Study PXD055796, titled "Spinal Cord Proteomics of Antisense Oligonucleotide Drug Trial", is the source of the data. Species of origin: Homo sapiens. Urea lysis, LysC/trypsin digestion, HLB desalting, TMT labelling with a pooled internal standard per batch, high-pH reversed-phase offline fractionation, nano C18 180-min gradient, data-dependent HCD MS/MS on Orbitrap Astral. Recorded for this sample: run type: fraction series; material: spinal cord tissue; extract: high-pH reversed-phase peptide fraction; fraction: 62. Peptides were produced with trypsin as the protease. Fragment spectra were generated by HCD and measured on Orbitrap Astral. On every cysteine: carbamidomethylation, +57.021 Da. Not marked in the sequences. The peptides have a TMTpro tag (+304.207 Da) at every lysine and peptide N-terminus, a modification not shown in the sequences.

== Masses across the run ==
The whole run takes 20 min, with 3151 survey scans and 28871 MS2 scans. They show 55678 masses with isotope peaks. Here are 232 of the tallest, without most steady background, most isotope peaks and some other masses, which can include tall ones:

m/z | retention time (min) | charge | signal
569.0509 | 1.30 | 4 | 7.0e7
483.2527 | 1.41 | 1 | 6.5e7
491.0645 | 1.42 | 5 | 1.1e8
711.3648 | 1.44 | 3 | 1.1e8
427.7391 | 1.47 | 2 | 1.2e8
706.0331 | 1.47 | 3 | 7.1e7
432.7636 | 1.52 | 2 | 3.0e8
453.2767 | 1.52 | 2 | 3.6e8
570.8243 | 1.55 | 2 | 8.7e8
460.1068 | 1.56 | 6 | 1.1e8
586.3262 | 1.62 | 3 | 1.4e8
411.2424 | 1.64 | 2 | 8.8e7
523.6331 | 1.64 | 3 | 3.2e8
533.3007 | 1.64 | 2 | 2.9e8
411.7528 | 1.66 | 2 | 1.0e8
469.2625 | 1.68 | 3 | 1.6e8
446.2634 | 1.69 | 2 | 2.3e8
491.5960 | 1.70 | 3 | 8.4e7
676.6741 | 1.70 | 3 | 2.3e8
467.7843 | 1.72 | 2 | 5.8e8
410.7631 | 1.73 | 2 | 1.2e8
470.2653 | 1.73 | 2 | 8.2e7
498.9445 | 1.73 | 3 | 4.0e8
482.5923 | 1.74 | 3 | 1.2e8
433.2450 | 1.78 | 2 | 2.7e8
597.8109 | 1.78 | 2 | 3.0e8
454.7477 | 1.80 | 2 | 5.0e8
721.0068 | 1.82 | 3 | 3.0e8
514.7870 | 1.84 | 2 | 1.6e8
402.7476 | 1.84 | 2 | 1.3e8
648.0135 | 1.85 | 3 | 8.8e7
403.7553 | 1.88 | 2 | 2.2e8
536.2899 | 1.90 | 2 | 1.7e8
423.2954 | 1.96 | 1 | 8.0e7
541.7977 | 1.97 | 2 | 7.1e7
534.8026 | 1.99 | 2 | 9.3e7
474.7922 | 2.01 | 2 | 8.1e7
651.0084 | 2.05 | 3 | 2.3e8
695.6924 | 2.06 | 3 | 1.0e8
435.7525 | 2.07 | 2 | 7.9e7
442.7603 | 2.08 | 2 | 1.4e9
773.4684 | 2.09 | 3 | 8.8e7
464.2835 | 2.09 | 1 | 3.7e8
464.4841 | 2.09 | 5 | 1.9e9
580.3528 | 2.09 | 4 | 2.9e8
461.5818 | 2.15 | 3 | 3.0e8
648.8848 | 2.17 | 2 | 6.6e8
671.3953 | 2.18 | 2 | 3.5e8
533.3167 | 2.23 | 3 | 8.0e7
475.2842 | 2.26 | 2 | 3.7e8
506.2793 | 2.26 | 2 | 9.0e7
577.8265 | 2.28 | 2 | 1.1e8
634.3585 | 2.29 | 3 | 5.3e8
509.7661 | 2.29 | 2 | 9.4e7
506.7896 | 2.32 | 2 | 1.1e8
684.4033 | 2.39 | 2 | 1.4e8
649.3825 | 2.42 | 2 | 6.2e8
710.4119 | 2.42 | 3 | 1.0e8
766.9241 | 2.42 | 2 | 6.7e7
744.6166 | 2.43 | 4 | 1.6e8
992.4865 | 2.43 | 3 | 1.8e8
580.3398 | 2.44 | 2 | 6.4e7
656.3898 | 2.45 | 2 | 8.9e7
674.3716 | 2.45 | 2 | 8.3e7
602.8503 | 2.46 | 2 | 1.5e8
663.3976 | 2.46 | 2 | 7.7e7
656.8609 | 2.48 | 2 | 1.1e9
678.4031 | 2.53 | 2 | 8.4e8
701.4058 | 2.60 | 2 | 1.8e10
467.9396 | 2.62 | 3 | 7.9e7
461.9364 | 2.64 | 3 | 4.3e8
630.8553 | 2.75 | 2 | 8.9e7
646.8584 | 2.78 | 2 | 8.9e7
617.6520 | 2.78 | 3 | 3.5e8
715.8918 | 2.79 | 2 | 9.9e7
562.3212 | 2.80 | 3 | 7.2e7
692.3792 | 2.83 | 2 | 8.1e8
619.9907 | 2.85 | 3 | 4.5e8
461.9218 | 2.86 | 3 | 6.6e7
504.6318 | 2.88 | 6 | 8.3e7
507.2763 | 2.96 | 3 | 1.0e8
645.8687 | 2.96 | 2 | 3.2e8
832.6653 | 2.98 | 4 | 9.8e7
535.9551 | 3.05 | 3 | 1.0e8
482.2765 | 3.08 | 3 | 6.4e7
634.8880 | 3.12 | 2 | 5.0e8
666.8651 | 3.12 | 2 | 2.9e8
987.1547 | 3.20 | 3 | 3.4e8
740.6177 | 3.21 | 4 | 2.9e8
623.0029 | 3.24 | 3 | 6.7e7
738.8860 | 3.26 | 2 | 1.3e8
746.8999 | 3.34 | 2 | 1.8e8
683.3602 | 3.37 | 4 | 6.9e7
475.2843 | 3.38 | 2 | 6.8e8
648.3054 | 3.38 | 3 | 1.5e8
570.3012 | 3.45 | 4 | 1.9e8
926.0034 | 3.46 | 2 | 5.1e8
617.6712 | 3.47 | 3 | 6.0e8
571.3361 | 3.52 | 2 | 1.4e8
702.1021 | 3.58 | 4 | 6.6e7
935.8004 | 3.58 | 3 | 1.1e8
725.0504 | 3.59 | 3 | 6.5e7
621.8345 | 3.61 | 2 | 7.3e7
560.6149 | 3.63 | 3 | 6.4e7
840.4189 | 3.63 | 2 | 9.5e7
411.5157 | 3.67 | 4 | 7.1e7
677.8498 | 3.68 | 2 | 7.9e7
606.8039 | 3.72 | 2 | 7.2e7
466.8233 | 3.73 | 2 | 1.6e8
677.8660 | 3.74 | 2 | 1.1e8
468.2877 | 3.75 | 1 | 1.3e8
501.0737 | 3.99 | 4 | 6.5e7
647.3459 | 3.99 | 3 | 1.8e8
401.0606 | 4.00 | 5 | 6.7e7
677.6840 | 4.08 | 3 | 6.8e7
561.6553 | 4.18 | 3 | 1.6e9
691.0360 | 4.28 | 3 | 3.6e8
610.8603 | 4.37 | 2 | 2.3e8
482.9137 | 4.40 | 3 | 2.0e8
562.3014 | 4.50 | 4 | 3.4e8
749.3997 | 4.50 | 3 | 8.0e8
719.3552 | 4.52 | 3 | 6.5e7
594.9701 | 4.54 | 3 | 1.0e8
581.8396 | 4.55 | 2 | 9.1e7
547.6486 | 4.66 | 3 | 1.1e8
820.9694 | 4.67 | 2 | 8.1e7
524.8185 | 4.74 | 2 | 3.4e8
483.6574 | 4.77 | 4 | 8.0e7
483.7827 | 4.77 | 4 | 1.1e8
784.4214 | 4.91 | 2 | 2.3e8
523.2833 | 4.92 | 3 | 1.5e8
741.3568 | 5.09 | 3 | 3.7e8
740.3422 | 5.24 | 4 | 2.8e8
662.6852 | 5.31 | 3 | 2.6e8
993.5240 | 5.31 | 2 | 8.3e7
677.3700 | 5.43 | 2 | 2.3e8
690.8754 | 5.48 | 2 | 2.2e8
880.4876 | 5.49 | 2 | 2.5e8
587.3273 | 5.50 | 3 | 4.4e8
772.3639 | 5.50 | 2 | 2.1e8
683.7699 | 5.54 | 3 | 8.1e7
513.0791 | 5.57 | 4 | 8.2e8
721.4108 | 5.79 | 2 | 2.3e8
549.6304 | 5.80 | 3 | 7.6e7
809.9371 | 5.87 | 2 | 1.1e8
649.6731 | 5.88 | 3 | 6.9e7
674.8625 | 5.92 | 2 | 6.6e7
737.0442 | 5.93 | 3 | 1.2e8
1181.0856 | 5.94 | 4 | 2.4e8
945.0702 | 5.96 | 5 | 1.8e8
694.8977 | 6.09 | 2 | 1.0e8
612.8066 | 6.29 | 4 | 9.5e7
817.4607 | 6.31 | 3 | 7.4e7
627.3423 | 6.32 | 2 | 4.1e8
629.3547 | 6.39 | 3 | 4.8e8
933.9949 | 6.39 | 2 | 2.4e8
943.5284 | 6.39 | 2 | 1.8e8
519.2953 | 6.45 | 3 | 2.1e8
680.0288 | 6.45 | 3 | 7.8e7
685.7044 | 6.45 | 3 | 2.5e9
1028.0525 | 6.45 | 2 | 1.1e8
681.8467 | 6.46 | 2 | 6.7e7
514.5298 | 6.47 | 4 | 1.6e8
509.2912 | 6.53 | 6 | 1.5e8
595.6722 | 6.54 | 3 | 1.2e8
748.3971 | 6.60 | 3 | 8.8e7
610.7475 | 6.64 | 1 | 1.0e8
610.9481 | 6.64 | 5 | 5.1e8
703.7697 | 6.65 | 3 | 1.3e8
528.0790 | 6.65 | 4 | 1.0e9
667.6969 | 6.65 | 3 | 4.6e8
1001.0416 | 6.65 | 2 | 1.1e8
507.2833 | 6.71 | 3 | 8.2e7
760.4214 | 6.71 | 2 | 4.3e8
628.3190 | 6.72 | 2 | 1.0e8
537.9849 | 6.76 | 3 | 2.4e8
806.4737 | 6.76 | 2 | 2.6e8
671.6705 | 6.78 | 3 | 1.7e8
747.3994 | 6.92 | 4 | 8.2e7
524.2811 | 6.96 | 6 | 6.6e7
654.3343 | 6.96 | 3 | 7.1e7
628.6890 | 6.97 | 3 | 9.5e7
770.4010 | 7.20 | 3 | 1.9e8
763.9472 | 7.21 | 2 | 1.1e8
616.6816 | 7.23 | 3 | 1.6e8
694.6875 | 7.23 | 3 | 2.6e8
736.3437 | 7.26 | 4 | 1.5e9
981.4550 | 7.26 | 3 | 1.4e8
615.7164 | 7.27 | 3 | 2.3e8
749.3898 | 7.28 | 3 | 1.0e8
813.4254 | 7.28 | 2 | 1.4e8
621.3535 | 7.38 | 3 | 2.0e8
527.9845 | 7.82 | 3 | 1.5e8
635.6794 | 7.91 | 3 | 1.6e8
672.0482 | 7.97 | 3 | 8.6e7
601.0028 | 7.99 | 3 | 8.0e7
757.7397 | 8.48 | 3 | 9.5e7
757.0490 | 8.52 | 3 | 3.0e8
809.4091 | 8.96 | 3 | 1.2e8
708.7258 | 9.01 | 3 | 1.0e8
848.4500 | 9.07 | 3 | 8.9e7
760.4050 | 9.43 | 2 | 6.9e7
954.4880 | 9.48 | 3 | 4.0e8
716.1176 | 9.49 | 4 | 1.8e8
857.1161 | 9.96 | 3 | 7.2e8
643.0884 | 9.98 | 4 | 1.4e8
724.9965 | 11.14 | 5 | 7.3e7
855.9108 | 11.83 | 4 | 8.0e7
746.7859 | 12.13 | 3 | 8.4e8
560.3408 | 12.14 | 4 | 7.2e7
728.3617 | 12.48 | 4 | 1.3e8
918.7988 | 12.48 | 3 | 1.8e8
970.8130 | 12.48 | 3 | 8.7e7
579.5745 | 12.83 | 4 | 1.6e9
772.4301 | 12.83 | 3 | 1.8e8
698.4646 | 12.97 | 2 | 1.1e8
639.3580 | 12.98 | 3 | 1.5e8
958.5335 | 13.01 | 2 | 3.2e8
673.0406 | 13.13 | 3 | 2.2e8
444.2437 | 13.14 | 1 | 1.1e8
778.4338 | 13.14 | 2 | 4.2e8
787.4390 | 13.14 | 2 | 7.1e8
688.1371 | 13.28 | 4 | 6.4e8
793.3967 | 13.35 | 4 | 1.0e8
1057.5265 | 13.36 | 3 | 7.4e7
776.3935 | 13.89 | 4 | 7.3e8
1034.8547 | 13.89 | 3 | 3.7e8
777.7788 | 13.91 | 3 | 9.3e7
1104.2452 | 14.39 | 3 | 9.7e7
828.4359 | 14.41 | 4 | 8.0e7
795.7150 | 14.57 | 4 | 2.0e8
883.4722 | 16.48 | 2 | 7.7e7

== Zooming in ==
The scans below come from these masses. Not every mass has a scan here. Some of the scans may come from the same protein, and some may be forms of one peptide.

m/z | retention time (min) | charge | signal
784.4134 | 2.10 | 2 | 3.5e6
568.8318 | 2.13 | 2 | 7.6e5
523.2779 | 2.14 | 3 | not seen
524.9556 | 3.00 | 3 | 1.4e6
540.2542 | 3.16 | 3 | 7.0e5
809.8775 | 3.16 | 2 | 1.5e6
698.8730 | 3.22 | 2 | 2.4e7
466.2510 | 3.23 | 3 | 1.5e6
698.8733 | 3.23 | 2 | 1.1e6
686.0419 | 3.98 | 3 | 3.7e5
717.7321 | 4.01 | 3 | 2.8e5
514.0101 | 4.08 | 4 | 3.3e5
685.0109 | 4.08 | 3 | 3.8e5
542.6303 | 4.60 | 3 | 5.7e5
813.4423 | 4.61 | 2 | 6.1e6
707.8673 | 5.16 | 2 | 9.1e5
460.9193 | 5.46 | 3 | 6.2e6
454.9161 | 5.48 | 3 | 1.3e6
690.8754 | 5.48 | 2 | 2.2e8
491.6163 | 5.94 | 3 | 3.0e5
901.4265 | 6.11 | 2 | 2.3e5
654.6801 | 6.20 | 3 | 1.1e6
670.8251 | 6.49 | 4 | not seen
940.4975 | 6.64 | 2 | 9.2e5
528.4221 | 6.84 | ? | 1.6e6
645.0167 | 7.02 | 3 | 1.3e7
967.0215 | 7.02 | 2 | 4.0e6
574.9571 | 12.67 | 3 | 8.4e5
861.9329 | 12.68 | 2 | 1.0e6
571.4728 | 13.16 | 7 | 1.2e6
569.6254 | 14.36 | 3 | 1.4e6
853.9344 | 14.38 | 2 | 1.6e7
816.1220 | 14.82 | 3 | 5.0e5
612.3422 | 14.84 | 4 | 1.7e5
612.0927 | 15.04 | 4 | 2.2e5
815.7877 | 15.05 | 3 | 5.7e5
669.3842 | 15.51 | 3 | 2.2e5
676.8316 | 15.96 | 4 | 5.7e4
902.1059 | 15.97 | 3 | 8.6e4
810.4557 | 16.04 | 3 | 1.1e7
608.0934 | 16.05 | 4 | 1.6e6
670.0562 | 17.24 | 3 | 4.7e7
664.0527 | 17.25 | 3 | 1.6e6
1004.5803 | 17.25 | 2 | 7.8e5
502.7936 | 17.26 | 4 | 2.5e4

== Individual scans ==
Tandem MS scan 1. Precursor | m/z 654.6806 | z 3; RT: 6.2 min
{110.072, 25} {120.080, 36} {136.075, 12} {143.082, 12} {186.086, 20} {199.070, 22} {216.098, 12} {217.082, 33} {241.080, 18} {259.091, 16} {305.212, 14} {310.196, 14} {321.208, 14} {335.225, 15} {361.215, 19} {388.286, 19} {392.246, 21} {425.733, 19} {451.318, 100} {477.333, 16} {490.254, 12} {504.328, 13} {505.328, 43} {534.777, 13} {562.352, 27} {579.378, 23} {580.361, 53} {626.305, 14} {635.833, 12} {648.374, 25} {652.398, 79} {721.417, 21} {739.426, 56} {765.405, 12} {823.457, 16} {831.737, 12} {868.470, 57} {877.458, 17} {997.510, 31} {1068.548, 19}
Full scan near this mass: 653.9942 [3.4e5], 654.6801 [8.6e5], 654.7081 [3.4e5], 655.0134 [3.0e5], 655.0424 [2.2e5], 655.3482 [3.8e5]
Annotated peaks:
451.318  y1
652.398  b3
868.470  b5
739.426  b4
580.361  y2
505.328  b2
120.080  imm F
217.082  int SE
997.510  b6
562.352  y2-18
199.070  int SE-18
392.246  b1
721.417  b4-18
186.086  int AN
1068.548  b7
241.080  int EE-18
877.458  y5-17
259.091  int EE
823.457  y4
477.333  a2
305.212  whole tag
143.082  int AA
Proposed sequence: SLFSEEAANEEK
How sure: 0.99
Could also be: n/a
Protein: Steroid receptor RNA activator 1 (SRA1, Q9HD15)

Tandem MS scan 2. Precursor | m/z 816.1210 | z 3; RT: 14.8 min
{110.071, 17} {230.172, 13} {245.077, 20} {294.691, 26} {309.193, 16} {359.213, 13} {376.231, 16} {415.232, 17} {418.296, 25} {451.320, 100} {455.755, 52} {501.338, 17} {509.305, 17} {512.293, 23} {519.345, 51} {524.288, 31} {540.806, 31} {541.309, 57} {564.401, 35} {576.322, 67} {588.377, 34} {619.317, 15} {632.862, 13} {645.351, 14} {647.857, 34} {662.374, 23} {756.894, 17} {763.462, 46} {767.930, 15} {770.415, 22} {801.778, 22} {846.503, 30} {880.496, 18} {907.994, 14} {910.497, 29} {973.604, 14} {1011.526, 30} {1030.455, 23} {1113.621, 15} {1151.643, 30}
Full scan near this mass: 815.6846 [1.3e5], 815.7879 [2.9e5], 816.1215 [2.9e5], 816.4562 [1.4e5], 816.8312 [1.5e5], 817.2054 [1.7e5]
Annotated peaks:
451.320  y1
519.345  b2
763.462  b4
588.377  y2
647.857  y8^2
1011.526  y5
1151.643  b8
846.503  b5-64
910.497  b5
294.691  y2^2
418.296  b1
501.338  b2-18
415.232  int LVAM
110.071  imm H
359.213  y3^2
Proposed sequence: LTPFM(ox)LGALVAMYEHK via the M+1 peak
How sure: 0.99
Could also be: n/a
Protein: Glucose-6-phosphate isomerase (GPI, P06744)

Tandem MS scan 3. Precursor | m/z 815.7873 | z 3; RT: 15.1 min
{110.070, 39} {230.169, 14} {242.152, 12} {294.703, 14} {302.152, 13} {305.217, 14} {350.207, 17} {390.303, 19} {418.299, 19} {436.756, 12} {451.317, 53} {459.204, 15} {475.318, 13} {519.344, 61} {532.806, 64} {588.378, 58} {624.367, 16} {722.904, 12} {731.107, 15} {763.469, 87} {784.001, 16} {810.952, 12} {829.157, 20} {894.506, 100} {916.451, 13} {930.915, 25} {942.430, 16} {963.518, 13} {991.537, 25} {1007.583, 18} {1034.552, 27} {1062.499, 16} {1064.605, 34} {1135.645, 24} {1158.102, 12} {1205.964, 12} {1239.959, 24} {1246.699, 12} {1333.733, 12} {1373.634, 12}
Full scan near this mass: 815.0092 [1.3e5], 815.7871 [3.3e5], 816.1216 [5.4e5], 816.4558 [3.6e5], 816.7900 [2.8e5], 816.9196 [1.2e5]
Annotated peaks:
894.506  b5
763.469  b4
519.344  b2
588.378  y2
451.317  y1
110.070  imm H
1064.605  b7
1034.552  y6-64
1135.645  b8
390.303  a1
418.299  b1
1007.583  b6
350.207  y3-18^2
963.518  y5-64
302.152  int MLG
1246.699  y8-64
Proposed sequence: LTPFMLGALVAM(ox)YEHK
How sure: 0.99
Could also be: n/a
Protein: Glucose-6-phosphate isomerase (GPI, P06744)

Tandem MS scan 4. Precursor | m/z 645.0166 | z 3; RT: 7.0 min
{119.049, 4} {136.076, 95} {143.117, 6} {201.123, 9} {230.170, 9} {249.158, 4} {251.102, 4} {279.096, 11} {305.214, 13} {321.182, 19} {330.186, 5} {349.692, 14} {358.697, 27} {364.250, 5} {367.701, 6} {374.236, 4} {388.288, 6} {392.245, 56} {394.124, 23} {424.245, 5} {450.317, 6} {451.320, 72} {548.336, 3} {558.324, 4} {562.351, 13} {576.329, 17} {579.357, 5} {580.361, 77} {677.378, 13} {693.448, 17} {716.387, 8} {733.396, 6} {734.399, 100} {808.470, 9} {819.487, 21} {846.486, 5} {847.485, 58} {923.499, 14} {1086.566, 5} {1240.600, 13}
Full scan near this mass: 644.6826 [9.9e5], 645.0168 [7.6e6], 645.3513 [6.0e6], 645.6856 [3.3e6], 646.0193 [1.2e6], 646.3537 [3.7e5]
Annotated peaks:
734.399  b5
136.076  imm Y
580.361  y2
451.320  y1
847.485  b6
392.245  b1
394.124  int YDN(deam)
819.487  a6
693.448  y3
576.329  b3
923.499  y5
1240.600  b9
305.214  whole tag
677.378  b4
562.351  y2-18
279.096  int YD
808.470  y4
716.387  b5-18
1086.566  y6
364.250  a1
251.102  int YD-28
558.324  b3-18
548.336  a3
Proposed sequence: SPSTGLYDN(deam)LEK
How sure: 0.99
Could also be: n/a
Protein: NAD-dependent protein deacetylase sirtuin-2 (SIRT2, Q8IXJ6)

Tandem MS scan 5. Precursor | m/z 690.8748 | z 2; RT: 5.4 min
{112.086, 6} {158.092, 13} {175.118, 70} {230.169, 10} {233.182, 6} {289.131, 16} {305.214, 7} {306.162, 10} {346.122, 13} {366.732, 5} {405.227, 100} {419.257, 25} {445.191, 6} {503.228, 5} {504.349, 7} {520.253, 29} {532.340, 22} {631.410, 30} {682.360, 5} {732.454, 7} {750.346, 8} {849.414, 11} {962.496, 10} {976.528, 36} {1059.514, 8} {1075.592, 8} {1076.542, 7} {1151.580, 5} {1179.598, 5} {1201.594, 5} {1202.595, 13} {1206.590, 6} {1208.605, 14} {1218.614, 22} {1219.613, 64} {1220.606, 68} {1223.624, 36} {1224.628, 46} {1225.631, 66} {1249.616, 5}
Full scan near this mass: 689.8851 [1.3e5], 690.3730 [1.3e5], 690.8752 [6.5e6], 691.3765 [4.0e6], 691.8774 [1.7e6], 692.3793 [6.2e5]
Annotated peaks:
405.227  y3
175.118  y1
976.528  b6
631.410  b3
520.253  y4
419.257  b1
532.340  b2
289.131  y2-17
158.092  y1-17
346.122  int TED
849.414  y7
962.496  y8
306.162  y2
750.346  y6
1075.592  b7
305.214  whole tag
504.349  a2
732.454  b4
445.191  int VTED
112.086  imm R-17
682.360  prec-17^2
503.228  y4-17
Proposed sequence: NLVTEDVMR
How sure: 0.99
Could also be: n/a
Protein: Glucose-6-phosphate isomerase (GPI, P06744)

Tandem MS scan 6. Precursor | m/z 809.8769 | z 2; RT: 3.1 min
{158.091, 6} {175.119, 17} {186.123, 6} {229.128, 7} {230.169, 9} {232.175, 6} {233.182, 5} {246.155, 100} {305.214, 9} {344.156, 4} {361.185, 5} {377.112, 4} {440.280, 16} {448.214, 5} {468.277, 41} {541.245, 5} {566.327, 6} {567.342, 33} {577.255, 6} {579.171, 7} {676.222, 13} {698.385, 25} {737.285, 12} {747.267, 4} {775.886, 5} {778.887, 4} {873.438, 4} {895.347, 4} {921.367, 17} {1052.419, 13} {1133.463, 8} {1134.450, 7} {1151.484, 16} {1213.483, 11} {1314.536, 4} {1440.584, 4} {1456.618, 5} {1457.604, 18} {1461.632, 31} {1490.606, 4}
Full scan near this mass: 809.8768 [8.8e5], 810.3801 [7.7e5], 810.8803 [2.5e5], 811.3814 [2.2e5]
Annotated peaks:
246.155  y2
468.277  b1
567.342  b2
698.385  b3
175.119  y1
921.367  y8
1151.484  y10
440.280  a1
676.222  int PSCESD
1052.419  y9
737.285  y6
305.214  whole tag
1133.463  y10-18
1134.450  y10-17
229.128  y2-17
158.091  y1-17
577.255  y5
361.185  y3
448.214  y4
377.112  int SCE
344.156  y3-17
Proposed sequence: YVMPSCESDAR
How sure: 0.99
Could also be: n/a
Protein: SPARC-related modular calcium-binding protein 1 (SMOC1, Q9H4F8)

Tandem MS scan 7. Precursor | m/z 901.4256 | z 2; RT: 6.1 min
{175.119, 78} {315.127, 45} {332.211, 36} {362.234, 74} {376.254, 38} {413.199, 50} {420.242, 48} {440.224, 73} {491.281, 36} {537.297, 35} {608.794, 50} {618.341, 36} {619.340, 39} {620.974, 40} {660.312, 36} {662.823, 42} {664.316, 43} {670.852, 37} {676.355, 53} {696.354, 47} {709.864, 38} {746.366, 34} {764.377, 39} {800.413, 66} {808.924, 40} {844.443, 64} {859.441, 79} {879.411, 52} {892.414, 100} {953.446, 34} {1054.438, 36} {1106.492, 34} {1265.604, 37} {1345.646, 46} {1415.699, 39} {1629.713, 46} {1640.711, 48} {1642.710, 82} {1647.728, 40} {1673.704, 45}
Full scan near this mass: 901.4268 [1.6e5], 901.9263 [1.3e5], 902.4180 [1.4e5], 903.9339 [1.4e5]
Annotated peaks:
892.414  prec-18^2
175.119  y1
440.224  y4-17
420.242  b1
696.354  b3
953.446  b5
Proposed sequence: DEFPCGFTSPANR
How sure: 0.90
Could also be: n/a
Protein: Dedicator of cytokinesis protein 11 (DOCK11, Q5JSL3)

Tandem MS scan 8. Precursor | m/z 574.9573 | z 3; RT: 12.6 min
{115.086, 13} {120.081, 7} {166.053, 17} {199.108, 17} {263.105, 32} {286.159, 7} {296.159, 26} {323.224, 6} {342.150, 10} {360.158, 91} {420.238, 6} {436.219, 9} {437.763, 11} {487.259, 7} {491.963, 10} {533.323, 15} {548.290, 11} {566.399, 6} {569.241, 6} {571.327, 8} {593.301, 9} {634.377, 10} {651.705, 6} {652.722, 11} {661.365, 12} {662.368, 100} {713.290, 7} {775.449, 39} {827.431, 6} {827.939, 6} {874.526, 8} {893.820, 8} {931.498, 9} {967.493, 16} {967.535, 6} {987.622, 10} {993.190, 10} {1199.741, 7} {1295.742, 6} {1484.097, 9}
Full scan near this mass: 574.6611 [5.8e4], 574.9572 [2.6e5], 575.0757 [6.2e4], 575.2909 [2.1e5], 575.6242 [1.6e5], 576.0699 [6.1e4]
Annotated peaks:
662.368  b3
360.158  y3
775.449  b4
263.105  y2
296.159  y3-64
199.108  y2-64
166.053  y1
533.323  b2
342.150  y3-18
634.377  a3
874.526  b5
420.238  b1
Proposed sequence: DLEIVLCSEPPM(ox)
How sure: 0.99
Could also be: n/a
Protein: Calretinin (CALB2, P22676)

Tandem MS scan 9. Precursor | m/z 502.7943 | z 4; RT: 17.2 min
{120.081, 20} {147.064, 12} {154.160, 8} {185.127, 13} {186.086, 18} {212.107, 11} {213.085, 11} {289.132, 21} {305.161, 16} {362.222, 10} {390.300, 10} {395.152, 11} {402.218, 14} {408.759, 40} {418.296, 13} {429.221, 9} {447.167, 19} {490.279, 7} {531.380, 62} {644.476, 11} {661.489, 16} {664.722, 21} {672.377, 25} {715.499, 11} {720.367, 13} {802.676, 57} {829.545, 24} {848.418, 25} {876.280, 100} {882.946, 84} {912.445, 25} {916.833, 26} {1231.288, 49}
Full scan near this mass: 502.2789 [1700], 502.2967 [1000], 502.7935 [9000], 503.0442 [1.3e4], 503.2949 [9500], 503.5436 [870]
Annotated peaks:
531.380  b2
848.418  y7
829.545  b5
289.132  y2-17
120.081  imm F
402.218  y3-17
720.367  y6
418.296  b1
715.499  b4
390.300  a1
490.279  y4
Proposed sequence: ILLANFLAQTEALMR
How sure: 0.99
Could also be: n/a
Protein: Glucose-6-phosphate isomerase (GPI, P06744)

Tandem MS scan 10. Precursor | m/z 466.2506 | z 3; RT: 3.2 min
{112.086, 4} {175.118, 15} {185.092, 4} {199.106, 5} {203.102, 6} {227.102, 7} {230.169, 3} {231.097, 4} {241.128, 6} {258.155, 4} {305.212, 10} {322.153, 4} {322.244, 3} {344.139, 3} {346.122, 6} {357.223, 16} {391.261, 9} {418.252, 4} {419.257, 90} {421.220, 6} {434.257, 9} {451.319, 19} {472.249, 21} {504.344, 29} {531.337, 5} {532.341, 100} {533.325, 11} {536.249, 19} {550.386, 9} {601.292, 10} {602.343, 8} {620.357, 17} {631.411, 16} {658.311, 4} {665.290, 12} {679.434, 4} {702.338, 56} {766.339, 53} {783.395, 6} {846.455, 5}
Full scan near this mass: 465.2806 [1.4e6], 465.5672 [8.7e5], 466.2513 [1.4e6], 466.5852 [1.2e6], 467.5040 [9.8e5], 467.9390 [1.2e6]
Relative to scan 5, this peptide measures about 15.99 Da heavier. Shared peaks include scan 5's b1, b2, b3 and y1. Moved by the same mass: scan 5's y2 to 322.153, y3 to 421.220, y4 to 536.249, y6 to 766.339.
Annotated peaks:
532.341  b2
419.257  b1
702.338  y6-64
766.339  y6
504.344  a2
472.249  y4-64
536.249  y4
631.411  b3
357.223  y3-64
175.118  y1
665.290  y5
305.212  whole tag
601.292  y5-64
391.261  a1
421.220  y3
203.102  int TE-28
346.122  int TED
112.086  imm R-17
322.153  y2
258.155  y2-64
231.097  int TE
Proposed sequence: NLVTEDVM(ox)R
How sure: 0.99
Could also be: n/a
Protein: Glucose-6-phosphate isomerase (GPI, P06744)

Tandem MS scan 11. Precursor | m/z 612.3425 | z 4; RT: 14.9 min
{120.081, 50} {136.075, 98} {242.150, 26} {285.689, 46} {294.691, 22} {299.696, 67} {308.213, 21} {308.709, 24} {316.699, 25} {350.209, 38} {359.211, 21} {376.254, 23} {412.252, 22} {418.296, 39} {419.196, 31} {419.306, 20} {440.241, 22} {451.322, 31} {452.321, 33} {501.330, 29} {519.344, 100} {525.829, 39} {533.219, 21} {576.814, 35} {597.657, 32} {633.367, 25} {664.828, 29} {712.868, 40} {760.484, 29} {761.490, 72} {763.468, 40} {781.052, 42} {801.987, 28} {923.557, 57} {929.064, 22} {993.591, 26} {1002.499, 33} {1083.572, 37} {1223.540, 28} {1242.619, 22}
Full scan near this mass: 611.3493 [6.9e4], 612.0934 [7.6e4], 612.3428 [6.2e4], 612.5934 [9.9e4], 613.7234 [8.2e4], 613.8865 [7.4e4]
Annotated peaks:
519.344  b2
136.075  imm Y
120.081  imm F
763.468  b4
418.296  b1
350.209  y3-18^2
451.322  y1
501.330  b2-18
242.150  int LGA
294.691  y2^2
359.211  y3^2
Proposed sequence: LTPFMLGALVAM(ox)YEHK via the M+1 peak
How sure: 0.45
Could also be: LTPFM(ox)LGALVAMYEHK via the M+1 peak (prob. 0.20)
Protein: Glucose-6-phosphate isomerase (GPI, P06744), if the peptide is right

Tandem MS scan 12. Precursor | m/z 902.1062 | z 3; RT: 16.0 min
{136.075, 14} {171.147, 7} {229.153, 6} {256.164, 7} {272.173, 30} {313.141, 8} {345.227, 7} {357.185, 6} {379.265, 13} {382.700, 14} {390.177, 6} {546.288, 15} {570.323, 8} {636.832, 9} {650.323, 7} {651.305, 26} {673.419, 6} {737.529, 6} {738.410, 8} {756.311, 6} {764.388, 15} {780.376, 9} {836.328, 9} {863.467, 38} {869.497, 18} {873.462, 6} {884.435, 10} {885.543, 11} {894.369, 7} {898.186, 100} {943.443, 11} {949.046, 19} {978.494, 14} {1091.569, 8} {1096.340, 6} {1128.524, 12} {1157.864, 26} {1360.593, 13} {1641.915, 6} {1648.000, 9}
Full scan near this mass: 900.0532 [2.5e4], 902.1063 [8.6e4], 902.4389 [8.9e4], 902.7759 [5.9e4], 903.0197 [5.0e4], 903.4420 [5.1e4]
Annotated peaks:
863.467  b5
272.173  y2
651.305  b3
764.388  b4
136.075  imm Y
978.494  b6
1128.524  y9
1091.569  b7
650.323  y5
Proposed sequence: GCELVDLADEVASVYQ(deam)SYQPR
How sure: 0.85
Could also be: n/a
Protein: Mitochondrial antiviral-signaling protein (MAVS, Q7Z434)

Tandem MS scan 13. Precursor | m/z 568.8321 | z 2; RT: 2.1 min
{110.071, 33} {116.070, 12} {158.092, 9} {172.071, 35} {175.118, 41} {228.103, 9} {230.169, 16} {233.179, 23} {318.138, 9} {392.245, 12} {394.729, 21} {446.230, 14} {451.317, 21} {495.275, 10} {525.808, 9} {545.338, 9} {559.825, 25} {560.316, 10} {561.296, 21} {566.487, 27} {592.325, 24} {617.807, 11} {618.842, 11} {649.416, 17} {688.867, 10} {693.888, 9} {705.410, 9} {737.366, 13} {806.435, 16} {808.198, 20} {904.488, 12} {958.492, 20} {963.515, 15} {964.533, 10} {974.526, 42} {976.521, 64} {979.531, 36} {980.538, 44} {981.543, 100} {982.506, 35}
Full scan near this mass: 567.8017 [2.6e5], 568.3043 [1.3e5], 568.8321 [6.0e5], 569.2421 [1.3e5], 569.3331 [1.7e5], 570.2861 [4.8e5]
Annotated peaks:
175.118  y1
559.825  prec-18^2
592.325  b3
392.245  b1
560.316  prec-17^2
705.410  b4
158.092  y1-17
545.338  y5
Proposed sequence: SAEITGVR
How sure: 0.95
Could also be: n/a
Protein: Molybdopterin synthase sulfur carrier subunit (MOCS2, O96033)

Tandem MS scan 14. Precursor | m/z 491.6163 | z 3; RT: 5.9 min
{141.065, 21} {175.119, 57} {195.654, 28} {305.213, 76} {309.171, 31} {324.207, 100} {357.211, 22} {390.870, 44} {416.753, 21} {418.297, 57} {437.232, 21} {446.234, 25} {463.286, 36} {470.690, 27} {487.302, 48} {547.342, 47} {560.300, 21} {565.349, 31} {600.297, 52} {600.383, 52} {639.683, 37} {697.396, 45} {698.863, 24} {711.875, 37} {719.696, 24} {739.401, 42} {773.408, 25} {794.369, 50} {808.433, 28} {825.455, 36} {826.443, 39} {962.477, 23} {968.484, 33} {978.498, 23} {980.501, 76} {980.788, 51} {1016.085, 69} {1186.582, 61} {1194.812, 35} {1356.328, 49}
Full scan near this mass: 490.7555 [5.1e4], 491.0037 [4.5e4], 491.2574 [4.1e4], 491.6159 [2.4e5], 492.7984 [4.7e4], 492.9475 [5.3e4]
Annotated peaks:
305.213  whole tag
175.119  y1
418.297  b1
600.383  y5
487.302  y4
547.342  b2
697.396  y6
825.455  y7
808.433  y7-17
Proposed sequence: IETQD(-h2o)IQALR
How sure: 0.85
Could also be: n/a
Protein: NAD-dependent malic enzyme, mitochondrial (ME2, P23368)

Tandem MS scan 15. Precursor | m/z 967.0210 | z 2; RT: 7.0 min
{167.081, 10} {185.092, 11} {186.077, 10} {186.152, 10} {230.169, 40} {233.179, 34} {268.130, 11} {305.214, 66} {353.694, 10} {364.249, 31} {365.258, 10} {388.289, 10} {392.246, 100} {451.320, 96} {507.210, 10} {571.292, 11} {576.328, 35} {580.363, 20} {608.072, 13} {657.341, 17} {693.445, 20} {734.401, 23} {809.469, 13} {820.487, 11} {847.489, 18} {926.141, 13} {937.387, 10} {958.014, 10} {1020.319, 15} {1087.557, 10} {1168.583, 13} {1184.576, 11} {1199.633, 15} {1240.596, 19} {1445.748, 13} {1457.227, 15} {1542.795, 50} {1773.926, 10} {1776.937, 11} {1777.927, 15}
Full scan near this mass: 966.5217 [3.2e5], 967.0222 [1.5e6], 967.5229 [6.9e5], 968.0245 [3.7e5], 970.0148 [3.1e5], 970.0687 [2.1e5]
The same neutral mass as scan 4, in a different charge state and at about the same time. Shared peaks include scan 4's b1, b3, b5, b6, b9, y1, y2 and y3.
Annotated peaks:
392.246  b1
451.320  y1
305.214  whole tag
576.328  b3
364.249  a1
734.401  b5
580.363  y2
693.445  y3
1240.596  b9
847.489  b6
1199.633  y7
185.092  int PS
167.081  int PS-18
507.210  int LYDN(deam)
958.014  prec-18^2
Proposed sequence: SPSTGLYDN(deam)LEK
How sure: 0.98
Could also be: n/a
Protein: NAD-dependent protein deacetylase sirtuin-2 (SIRT2, Q8IXJ6)

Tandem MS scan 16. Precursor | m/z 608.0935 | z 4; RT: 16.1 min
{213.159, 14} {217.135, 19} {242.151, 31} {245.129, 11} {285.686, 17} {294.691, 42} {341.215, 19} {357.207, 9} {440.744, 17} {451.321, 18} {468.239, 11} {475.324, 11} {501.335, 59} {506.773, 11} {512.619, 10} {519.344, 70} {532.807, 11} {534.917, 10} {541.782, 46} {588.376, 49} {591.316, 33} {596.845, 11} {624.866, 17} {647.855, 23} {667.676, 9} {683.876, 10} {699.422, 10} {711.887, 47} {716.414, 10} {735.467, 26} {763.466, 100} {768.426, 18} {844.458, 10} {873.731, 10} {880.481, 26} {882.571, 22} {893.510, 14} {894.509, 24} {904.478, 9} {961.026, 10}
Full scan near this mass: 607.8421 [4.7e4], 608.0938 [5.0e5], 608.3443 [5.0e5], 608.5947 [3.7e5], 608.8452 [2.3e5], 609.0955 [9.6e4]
Relative to scan 3, the neutral mass is about 16.00 Da lighter. Recurring here: scan 3's b2, b4, b5, y1 and y2.
Annotated peaks:
763.466  b4
519.344  b2
501.335  b2-18
588.376  y2
711.887  y10^2
541.782  y6^2
294.691  y2^2
591.316  y7^2
242.151  int LGA
735.467  a4
880.481  y4
894.509  b5
647.855  y8^2
341.215  int GALV
451.321  y1
768.426  y11^2
440.744  y4^2
213.159  int LV
245.129  int PF
512.619  y11^3
Proposed sequence: LTPFMLGALVAMYEHK
How sure: 0.99
Could also be: n/a
Protein: Glucose-6-phosphate isomerase (GPI, P06744)

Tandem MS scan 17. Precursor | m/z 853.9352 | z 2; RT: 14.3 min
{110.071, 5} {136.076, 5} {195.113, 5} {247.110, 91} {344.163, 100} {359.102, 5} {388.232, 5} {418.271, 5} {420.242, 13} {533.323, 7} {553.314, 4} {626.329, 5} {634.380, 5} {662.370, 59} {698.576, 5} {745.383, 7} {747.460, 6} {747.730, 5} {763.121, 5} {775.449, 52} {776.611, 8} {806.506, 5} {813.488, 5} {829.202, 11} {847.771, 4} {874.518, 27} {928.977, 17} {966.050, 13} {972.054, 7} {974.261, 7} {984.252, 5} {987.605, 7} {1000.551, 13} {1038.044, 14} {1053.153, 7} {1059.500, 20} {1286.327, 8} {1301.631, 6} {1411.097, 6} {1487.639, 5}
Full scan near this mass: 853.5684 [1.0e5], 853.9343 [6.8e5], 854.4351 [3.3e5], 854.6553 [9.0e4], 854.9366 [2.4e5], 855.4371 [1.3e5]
Against scan 8, the neutral mass is about 15.99 Da lighter. Shared peaks include that scan's b1, b2, b3, b4 and b5. Shifted by that mass: that scan's y2 to 247.110, y3 to 344.163.
Annotated peaks:
344.163  y3
247.110  y2
662.370  b3
775.449  b4
874.518  b5
420.242  b1
533.323  b2
987.605  b6
747.460  a4
634.380  a3
195.113  int PP
Proposed sequence: DLEIVLCSEPPM
How sure: 0.99
Could also be: n/a
Protein: Calretinin (CALB2, P22676)

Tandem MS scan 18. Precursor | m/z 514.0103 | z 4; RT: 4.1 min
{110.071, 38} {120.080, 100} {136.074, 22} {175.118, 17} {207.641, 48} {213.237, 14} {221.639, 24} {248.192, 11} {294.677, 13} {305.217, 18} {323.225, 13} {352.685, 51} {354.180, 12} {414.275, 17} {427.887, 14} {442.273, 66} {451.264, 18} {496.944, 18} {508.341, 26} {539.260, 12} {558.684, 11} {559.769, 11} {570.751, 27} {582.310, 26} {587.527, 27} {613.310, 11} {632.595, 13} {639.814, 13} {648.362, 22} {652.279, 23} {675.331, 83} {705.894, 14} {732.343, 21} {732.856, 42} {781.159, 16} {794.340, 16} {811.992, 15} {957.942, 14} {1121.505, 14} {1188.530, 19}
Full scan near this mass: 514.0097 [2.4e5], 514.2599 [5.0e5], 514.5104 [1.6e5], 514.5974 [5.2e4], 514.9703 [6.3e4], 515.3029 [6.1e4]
Annotated peaks:
120.080  imm F
675.331  y10^2
442.273  b1
352.685  b3^2
732.856  y11^2
110.071  imm H
570.751  b8^2
508.341  y2
221.639  b1^2
652.279  b9^2
136.074  imm Y
414.275  a1
639.814  y9^2
Proposed sequence: HFDADGNGYIEGK + a sodium ion in place of a proton (+21.982 Da) (site open)
How sure: 0.90
Could also be: n/a
Protein: Calretinin (CALB2, P22676)

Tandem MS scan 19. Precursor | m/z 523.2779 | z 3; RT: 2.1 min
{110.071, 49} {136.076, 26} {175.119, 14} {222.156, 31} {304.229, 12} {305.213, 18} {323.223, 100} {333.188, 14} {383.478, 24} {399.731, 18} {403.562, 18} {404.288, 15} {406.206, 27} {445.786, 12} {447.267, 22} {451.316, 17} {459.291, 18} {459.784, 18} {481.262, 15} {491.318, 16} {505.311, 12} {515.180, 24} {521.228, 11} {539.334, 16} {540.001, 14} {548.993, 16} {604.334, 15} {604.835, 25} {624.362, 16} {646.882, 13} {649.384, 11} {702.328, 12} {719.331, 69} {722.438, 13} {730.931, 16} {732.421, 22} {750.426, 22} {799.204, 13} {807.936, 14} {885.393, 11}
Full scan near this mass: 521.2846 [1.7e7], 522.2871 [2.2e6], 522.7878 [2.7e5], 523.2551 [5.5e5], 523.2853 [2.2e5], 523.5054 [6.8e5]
Annotated peaks:
719.331  y7
406.206  y4
750.426  b5
732.421  b5-18
305.213  whole tag
491.318  b2
404.288  b1
175.119  y1
722.438  a5
649.384  b4
521.228  y5
Proposed sequence: VSASTVPTDGSSR
How sure: 0.99
Could also be: n/a
Protein: Mitochondrial antiviral-signaling protein (MAVS, Q7Z434)

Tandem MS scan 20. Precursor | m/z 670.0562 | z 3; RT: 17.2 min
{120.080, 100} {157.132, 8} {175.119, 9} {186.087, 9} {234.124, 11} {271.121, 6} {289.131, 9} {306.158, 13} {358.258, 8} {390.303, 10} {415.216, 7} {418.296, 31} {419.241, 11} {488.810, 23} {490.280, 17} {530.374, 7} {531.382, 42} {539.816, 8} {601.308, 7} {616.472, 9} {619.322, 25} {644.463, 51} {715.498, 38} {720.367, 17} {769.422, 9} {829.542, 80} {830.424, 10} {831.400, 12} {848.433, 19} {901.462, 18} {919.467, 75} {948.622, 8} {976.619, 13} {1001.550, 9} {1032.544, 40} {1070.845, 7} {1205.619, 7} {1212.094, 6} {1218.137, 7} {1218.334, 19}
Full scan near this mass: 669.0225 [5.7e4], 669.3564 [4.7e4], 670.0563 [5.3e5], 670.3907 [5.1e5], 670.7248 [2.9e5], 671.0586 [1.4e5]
The same neutral mass as scan 9, in a different charge state and at about the same time. Shared peaks include scan 9's b1, b2, b4, b5, y4, y6 and y7.
Annotated peaks:
120.080  imm F
829.542  b5
919.467  y8
644.463  b3
531.382  b2
1032.544  y9
715.498  b4
418.296  b1
619.322  y5
848.433  y7
901.462  y8-18
720.367  y6
490.280  y4
306.158  y2
976.619  b6
831.400  y7-17
419.241  y3
830.424  y7-18
390.303  a1
289.131  y2-17
616.472  a3
175.119  y1
186.087  int AN
948.622  a6
415.216  int TEAL
601.308  y5-18
Proposed sequence: ILLANFLAQTEALMR
How sure: 0.99
Could also be: n/a
Protein: Glucose-6-phosphate isomerase (GPI, P06744)

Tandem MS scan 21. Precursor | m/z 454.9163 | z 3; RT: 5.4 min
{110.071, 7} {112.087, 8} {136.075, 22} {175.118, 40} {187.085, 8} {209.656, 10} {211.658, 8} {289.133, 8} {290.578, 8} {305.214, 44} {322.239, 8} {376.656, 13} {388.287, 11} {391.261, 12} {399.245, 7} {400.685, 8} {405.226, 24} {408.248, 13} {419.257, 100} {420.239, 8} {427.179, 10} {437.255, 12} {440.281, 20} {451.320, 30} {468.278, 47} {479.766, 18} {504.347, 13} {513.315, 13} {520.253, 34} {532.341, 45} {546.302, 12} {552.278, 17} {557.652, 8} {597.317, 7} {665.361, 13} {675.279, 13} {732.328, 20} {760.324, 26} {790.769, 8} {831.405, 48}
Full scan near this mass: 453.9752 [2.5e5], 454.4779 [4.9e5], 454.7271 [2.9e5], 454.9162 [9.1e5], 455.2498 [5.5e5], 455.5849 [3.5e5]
Relative to scan 5, this peptide measures about 18.01 Da lighter. The peaks in common include scan 5's b1, b2, y1, y3 and y4. Shifted by that mass: scan 5's y6 to 732.328, y7 to 831.405.
Annotated peaks:
419.257  b1
831.405  y7
532.341  b2
305.214  whole tag
175.118  y1
520.253  y4
405.226  y3
732.328  y6
504.347  a2
391.261  a1
427.179  int VT(-h2o)ED
289.133  y2-17
112.087  imm R-17
Proposed sequence: NLVT(-h2o)EDVMR
How sure: 0.60
Could also be: NLVTE(-h2o)DVMR (prob. 0.30)
Protein: Glucose-6-phosphate isomerase (GPI, P06744)

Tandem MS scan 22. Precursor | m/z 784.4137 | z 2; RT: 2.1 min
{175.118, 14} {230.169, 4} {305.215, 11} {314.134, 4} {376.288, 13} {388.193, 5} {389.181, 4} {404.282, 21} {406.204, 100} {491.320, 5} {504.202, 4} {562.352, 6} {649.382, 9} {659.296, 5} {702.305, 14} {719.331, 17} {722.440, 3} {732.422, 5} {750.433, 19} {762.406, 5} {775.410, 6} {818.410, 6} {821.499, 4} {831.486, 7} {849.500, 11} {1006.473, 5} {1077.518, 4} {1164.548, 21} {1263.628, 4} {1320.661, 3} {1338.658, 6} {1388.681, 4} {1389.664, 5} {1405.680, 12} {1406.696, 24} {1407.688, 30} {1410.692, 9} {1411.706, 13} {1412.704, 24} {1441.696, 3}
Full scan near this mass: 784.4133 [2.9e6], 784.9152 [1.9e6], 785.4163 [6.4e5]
Same neutral mass as scan 19, in a different charge state and at about the same time. The peaks in common include that scan's b1, b2, b4, b5, y1, y4 and y7.
Annotated peaks:
406.204  y4
1164.548  y12
404.282  b1
750.433  b5
719.331  y7
175.118  y1
702.305  y7-17
376.288  a1
849.500  b6
305.215  whole tag
649.382  b4
831.486  b6-18
562.352  b3
775.410  prec-18^2
388.193  y4-18
1006.473  y10
491.320  b2
732.422  b5-18
504.202  y5-17
314.134  int PTD
389.181  y4-17
821.499  a6
1077.518  y11
722.440  a5
Proposed sequence: VSASTVPTDGSSR
How sure: 0.99
Could also be: n/a
Protein: Mitochondrial antiviral-signaling protein (MAVS, Q7Z434)

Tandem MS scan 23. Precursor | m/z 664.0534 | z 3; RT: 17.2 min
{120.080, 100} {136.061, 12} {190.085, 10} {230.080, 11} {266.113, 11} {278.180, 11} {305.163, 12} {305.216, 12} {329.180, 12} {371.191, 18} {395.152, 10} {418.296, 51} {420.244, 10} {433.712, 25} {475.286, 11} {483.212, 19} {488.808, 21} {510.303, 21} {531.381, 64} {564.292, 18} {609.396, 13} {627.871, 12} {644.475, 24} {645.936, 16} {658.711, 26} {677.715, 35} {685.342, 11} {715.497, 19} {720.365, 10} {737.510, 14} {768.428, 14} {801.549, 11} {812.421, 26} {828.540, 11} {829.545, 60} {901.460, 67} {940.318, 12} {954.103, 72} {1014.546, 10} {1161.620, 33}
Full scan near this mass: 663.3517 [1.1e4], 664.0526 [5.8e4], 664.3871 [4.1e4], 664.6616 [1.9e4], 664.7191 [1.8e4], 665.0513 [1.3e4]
Relative to scan 20, this peptide measures about 18.01 Da lighter. Shared peaks include scan 20's b1, b2, b3, b4 and b5. Shifted by that mass: that scan's y8 to 901.460, y9 to 1014.546.
Annotated peaks:
120.080  imm F
901.460  y8
531.381  b2
829.545  b5
418.296  b1
1161.620  y10
812.421  y7-18
644.475  b3
715.497  b4
305.216  whole tag
801.549  a5
685.342  y6-17
1014.546  y9
Proposed sequence: ILLANFLAQT(-h2o)EALMR
How sure: 0.50
Could also be: ILLANFLAQTE(-h2o)ALMR (prob. 0.25)
Protein: Glucose-6-phosphate isomerase (GPI, P06744), if the peptide is right

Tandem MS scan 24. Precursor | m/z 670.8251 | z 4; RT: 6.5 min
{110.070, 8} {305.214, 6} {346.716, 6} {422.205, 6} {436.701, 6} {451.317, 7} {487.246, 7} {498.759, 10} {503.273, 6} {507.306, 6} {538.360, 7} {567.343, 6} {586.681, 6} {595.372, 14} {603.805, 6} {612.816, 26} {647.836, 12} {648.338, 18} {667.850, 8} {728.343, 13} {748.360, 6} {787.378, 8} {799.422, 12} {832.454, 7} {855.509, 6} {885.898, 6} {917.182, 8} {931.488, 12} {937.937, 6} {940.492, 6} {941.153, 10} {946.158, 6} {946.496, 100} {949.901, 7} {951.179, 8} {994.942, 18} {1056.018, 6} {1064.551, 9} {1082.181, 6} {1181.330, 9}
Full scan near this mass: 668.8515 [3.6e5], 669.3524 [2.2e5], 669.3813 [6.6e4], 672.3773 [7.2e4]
Annotated peaks:
612.816  b7^2
648.338  b8^2
994.942  b14^2
595.372  y3
728.343  b9^2
498.759  b5^2
110.070  imm H
451.317  y1
538.360  y2
885.898  b12-18^2
346.716  y4^2
567.343  b2
305.214  whole tag
603.805  b7-18^2
Proposed sequence: YVHYEIDACMDSEAPGSK
How sure: 0.99
Could also be: n/a
Protein: N(6)-adenosine-methyltransferase catalytic subunit METTL3 (METTL3, Q86U44)

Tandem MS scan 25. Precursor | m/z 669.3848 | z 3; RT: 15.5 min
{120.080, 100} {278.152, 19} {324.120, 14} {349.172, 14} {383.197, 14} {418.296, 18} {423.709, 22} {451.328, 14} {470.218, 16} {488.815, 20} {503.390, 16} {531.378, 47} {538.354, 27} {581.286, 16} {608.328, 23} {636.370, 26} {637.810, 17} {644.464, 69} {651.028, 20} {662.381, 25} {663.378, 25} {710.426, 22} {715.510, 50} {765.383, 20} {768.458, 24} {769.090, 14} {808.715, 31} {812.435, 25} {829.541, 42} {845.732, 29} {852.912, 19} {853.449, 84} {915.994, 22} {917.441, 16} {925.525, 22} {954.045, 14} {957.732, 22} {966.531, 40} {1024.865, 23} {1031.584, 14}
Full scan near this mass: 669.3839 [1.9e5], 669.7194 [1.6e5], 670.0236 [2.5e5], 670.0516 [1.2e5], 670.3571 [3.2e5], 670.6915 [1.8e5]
Compared with scan 20, this peptide measures about 2.01 Da lighter. The peaks in common include that scan's b1, b2, b3, b4 and b5. Moved by the same mass: that scan's y8 to 917.441.
Annotated peaks:
120.080  imm F
853.449  y8-64
644.464  b3
715.510  b4
531.378  b2
829.541  b5
966.531  y9-64
663.378  prec-18^3
423.709  y7^2
418.296  b1
637.810  y11-17^2
503.390  a2
917.441  y8
Proposed sequence: ILLANFLAQT(-h2o)EALM(ox)R
How sure: 0.60
Could also be: ILLANFLAQTE(-h2o)ALM(ox)R (prob. 0.30)
Protein: Glucose-6-phosphate isomerase (GPI, P06744)

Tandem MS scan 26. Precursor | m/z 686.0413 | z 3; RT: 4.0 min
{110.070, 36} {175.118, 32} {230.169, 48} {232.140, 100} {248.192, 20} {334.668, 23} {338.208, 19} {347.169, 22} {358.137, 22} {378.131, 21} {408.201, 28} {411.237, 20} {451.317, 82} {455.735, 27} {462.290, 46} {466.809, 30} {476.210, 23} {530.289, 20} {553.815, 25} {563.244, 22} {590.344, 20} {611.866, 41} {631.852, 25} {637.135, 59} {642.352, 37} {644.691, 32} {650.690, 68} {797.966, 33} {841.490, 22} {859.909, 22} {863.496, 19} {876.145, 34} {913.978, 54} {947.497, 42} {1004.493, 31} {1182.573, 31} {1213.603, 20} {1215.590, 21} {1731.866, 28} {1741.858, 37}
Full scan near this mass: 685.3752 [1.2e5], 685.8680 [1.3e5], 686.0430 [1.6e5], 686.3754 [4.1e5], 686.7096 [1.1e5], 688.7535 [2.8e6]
Annotated peaks:
232.140  y2
462.290  b3^2
947.497  y9
611.866  b6^2
175.118  y1
1004.493  y10
476.210  y4
347.169  y3
563.244  y5
Proposed sequence: KADEGLASLSEDGR
How sure: 0.99
Could also be: n/a
Protein: Gamma-secretase subunit APH-1A (APH1A, Q96BI3)

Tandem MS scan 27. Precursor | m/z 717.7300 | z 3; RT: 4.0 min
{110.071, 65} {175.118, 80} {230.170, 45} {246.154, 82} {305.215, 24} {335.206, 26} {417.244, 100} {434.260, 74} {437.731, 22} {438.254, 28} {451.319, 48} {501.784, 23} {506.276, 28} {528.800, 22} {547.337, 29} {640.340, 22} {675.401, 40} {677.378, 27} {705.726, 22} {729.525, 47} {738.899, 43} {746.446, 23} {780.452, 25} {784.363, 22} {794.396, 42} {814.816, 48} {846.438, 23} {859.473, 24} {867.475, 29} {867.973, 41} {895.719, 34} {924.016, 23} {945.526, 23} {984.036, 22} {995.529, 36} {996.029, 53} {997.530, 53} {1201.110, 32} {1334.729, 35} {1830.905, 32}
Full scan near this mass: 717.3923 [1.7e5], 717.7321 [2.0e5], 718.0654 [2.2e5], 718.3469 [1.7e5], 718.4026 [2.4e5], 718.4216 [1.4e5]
Annotated peaks:
417.244  y3
175.118  y1
434.260  b1
738.899  y11^2
867.973  b11^2
675.401  b3
1334.729  y9
547.337  b2
305.215  whole tag
859.473  y13^2
746.446  b4
Proposed sequence: ELQAAGKSPEDLER
How sure: 0.98
Could also be: n/a
Protein: Glucose-6-phosphate isomerase (GPI, P06744)

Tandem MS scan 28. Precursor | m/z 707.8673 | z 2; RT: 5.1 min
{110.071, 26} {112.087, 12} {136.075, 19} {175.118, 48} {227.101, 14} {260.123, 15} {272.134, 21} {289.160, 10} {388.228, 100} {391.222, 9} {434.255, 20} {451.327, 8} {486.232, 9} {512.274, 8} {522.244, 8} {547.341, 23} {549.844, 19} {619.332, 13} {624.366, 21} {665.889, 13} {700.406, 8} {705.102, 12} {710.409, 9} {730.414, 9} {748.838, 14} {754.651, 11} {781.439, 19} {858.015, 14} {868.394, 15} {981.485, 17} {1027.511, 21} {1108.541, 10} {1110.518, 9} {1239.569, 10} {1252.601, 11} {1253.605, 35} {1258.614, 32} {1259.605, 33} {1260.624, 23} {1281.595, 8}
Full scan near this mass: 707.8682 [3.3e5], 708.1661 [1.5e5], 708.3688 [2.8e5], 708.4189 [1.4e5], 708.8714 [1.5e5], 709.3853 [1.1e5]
Annotated peaks:
388.228  y3
175.118  y1
547.341  b2
272.134  y2-17
1027.511  b6
434.255  b1
781.439  b4
136.075  imm Y
981.485  y8
868.394  y7
112.087  imm R-17
289.160  y2
486.232  y4-17
710.409  b3
Proposed sequence: ELYAMDVNR
How sure: 0.99
Could also be: n/a
Protein: Cordon-bleu protein-like 1 (COBLL1, Q53SF7)

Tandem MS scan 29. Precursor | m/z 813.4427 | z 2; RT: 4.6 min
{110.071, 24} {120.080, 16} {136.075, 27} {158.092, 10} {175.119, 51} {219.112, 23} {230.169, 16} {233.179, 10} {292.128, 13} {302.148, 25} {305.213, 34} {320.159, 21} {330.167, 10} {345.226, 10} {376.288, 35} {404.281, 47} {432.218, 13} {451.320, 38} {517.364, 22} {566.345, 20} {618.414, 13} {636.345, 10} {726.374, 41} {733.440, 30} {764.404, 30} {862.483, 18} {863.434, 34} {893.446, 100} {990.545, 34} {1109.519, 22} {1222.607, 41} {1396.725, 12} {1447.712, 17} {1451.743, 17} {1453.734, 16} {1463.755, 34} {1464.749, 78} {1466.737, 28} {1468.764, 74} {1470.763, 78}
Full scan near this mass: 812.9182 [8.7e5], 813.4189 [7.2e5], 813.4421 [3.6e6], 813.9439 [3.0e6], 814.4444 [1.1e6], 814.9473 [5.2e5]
Annotated peaks:
893.446  y7
175.119  y1
404.281  b1
1222.607  y10
376.288  a1
305.213  whole tag
990.545  b6
733.440  b4
764.404  y6
136.075  imm Y
517.364  b2
1109.519  y9
862.483  b5
618.414  b3
292.128  int QY
345.226  y3
158.092  y1-17
636.345  y5
330.167  int LTD
Proposed sequence: VLTDEQYQAVR
How sure: 0.99
Could also be: n/a
Protein: Apoptosis-associated speck-like protein containing a CARD (PYCARD, Q9ULZ3)

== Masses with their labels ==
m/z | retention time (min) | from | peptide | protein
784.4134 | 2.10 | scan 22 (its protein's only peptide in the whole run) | VSASTVPTDGSSR | MAVS (rests on one peptide)
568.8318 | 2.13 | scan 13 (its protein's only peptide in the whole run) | SAEITGVR | MOCS2 (rests on one peptide)
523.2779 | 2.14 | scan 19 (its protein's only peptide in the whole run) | VSASTVPTDGSSR | MAVS (rests on one peptide)
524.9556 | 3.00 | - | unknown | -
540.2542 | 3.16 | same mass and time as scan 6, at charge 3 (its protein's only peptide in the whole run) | YVMPSCESDAR | SMOC1 (rests on one peptide)
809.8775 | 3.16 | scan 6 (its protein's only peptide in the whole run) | YVMPSCESDAR | SMOC1 (rests on one peptide)
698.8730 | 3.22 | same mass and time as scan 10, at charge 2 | NLVTEDVM(ox)R | GPI
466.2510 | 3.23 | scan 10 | NLVTEDVM(ox)R | GPI
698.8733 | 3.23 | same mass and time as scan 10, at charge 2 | NLVTEDVM(ox)R | GPI
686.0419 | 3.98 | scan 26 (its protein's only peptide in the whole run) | KADEGLASLSEDGR | APH1A (rests on one peptide)
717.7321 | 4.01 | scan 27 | ELQAAGKSPEDLER | GPI
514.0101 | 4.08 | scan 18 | HFDADGNGYIEGK with a sodium ion in place of a proton (+21.982 Da); the site is not settled | CALB2
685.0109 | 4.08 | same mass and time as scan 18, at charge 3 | HFDADGNGYIEGK with a sodium ion in place of a proton (+21.982 Da) (unlocalised) | CALB2
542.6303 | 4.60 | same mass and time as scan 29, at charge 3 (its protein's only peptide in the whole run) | VLTDEQYQAVR | PYCARD (rests on one peptide)
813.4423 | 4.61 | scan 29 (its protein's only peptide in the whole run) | VLTDEQYQAVR | PYCARD (rests on one peptide)
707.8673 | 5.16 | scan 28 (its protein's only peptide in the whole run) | ELYAMDVNR | COBLL1 (rests on one peptide)
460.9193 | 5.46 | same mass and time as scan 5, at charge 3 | NLVTEDVMR | GPI
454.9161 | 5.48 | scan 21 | NLVT(-h2o)EDVMR (site uncertain) | GPI
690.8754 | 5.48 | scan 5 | NLVTEDVMR | GPI
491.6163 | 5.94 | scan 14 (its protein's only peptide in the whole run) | IETQD(-h2o)IQALR | ME2 (rests on one peptide)
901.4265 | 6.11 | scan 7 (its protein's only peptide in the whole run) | DEFPCGFTSPANR | DOCK11 (rests on one peptide)
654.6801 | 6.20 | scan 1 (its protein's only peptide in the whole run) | SLFSEEAANEEK | SRA1 (rests on one peptide)
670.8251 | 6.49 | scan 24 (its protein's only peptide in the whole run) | YVHYEIDACMDSEAPGSK | METTL3 (rests on one peptide)
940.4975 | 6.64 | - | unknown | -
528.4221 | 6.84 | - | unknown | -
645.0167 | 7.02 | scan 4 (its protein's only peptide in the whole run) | SPSTGLYDN(deam)LEK | SIRT2 (rests on one peptide)
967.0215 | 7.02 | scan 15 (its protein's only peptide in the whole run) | SPSTGLYDN(deam)LEK | SIRT2 (rests on one peptide)
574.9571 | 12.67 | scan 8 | DLEIVLCSEPPM(ox) | CALB2
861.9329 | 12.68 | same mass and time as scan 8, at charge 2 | DLEIVLCSEPPM(ox) | CALB2
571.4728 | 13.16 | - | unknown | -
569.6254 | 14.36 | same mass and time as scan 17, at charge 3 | DLEIVLCSEPPM | CALB2
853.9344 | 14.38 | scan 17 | DLEIVLCSEPPM | CALB2
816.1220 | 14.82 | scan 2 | LTPFM(ox)LGALVAMYEHK via the M+1 peak | GPI
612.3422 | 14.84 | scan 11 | LTPFMLGALVAM(ox)YEHK via the M+1 peak (only a guess) | GPI, if the peptide is right
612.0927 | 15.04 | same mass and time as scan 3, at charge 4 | LTPFMLGALVAM(ox)YEHK | GPI
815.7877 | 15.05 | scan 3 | LTPFMLGALVAM(ox)YEHK | GPI
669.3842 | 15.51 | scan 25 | ILLANFLAQT(-h2o)EALM(ox)R (site uncertain) | GPI
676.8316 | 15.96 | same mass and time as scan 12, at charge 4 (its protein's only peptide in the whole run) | GCELVDLADEVASVYQ(deam)SYQPR | MAVS (rests on one peptide)
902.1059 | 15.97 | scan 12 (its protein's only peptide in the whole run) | GCELVDLADEVASVYQ(deam)SYQPR | MAVS (rests on one peptide)
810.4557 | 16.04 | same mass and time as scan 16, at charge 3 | LTPFMLGALVAMYEHK | GPI
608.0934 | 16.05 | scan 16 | LTPFMLGALVAMYEHK | GPI
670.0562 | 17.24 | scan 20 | ILLANFLAQTEALMR | GPI
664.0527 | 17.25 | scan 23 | ILLANFLAQT(-h2o)EALMR (uncertain) | GPI, if the peptide is right
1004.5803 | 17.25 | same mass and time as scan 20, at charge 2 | ILLANFLAQTEALMR | GPI
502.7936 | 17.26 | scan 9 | ILLANFLAQTEALMR | GPI

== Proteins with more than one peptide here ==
- Scans 2, 3, 5, 9, 10, 16, 20, 21, 25 and 27: 4 peptides of Glucose-6-phosphate isomerase (GPI, P06744). These scans cover residues 58-66, 424-438, 448-461 and 482-497 of its 558 residues. Scans 11 and 23 may belong here too.
- Scans 8, 17 and 18: 2 peptides of Calretinin (CALB2, P22676). These scans cover residues 27-39 and 260-271 of its 271 residues.
- Scans 12, 19 and 22: 2 peptides of Mitochondrial antiviral-signaling protein (MAVS, Q7Z434). These scans cover residues 78-98 and 372-384 of its 540 residues.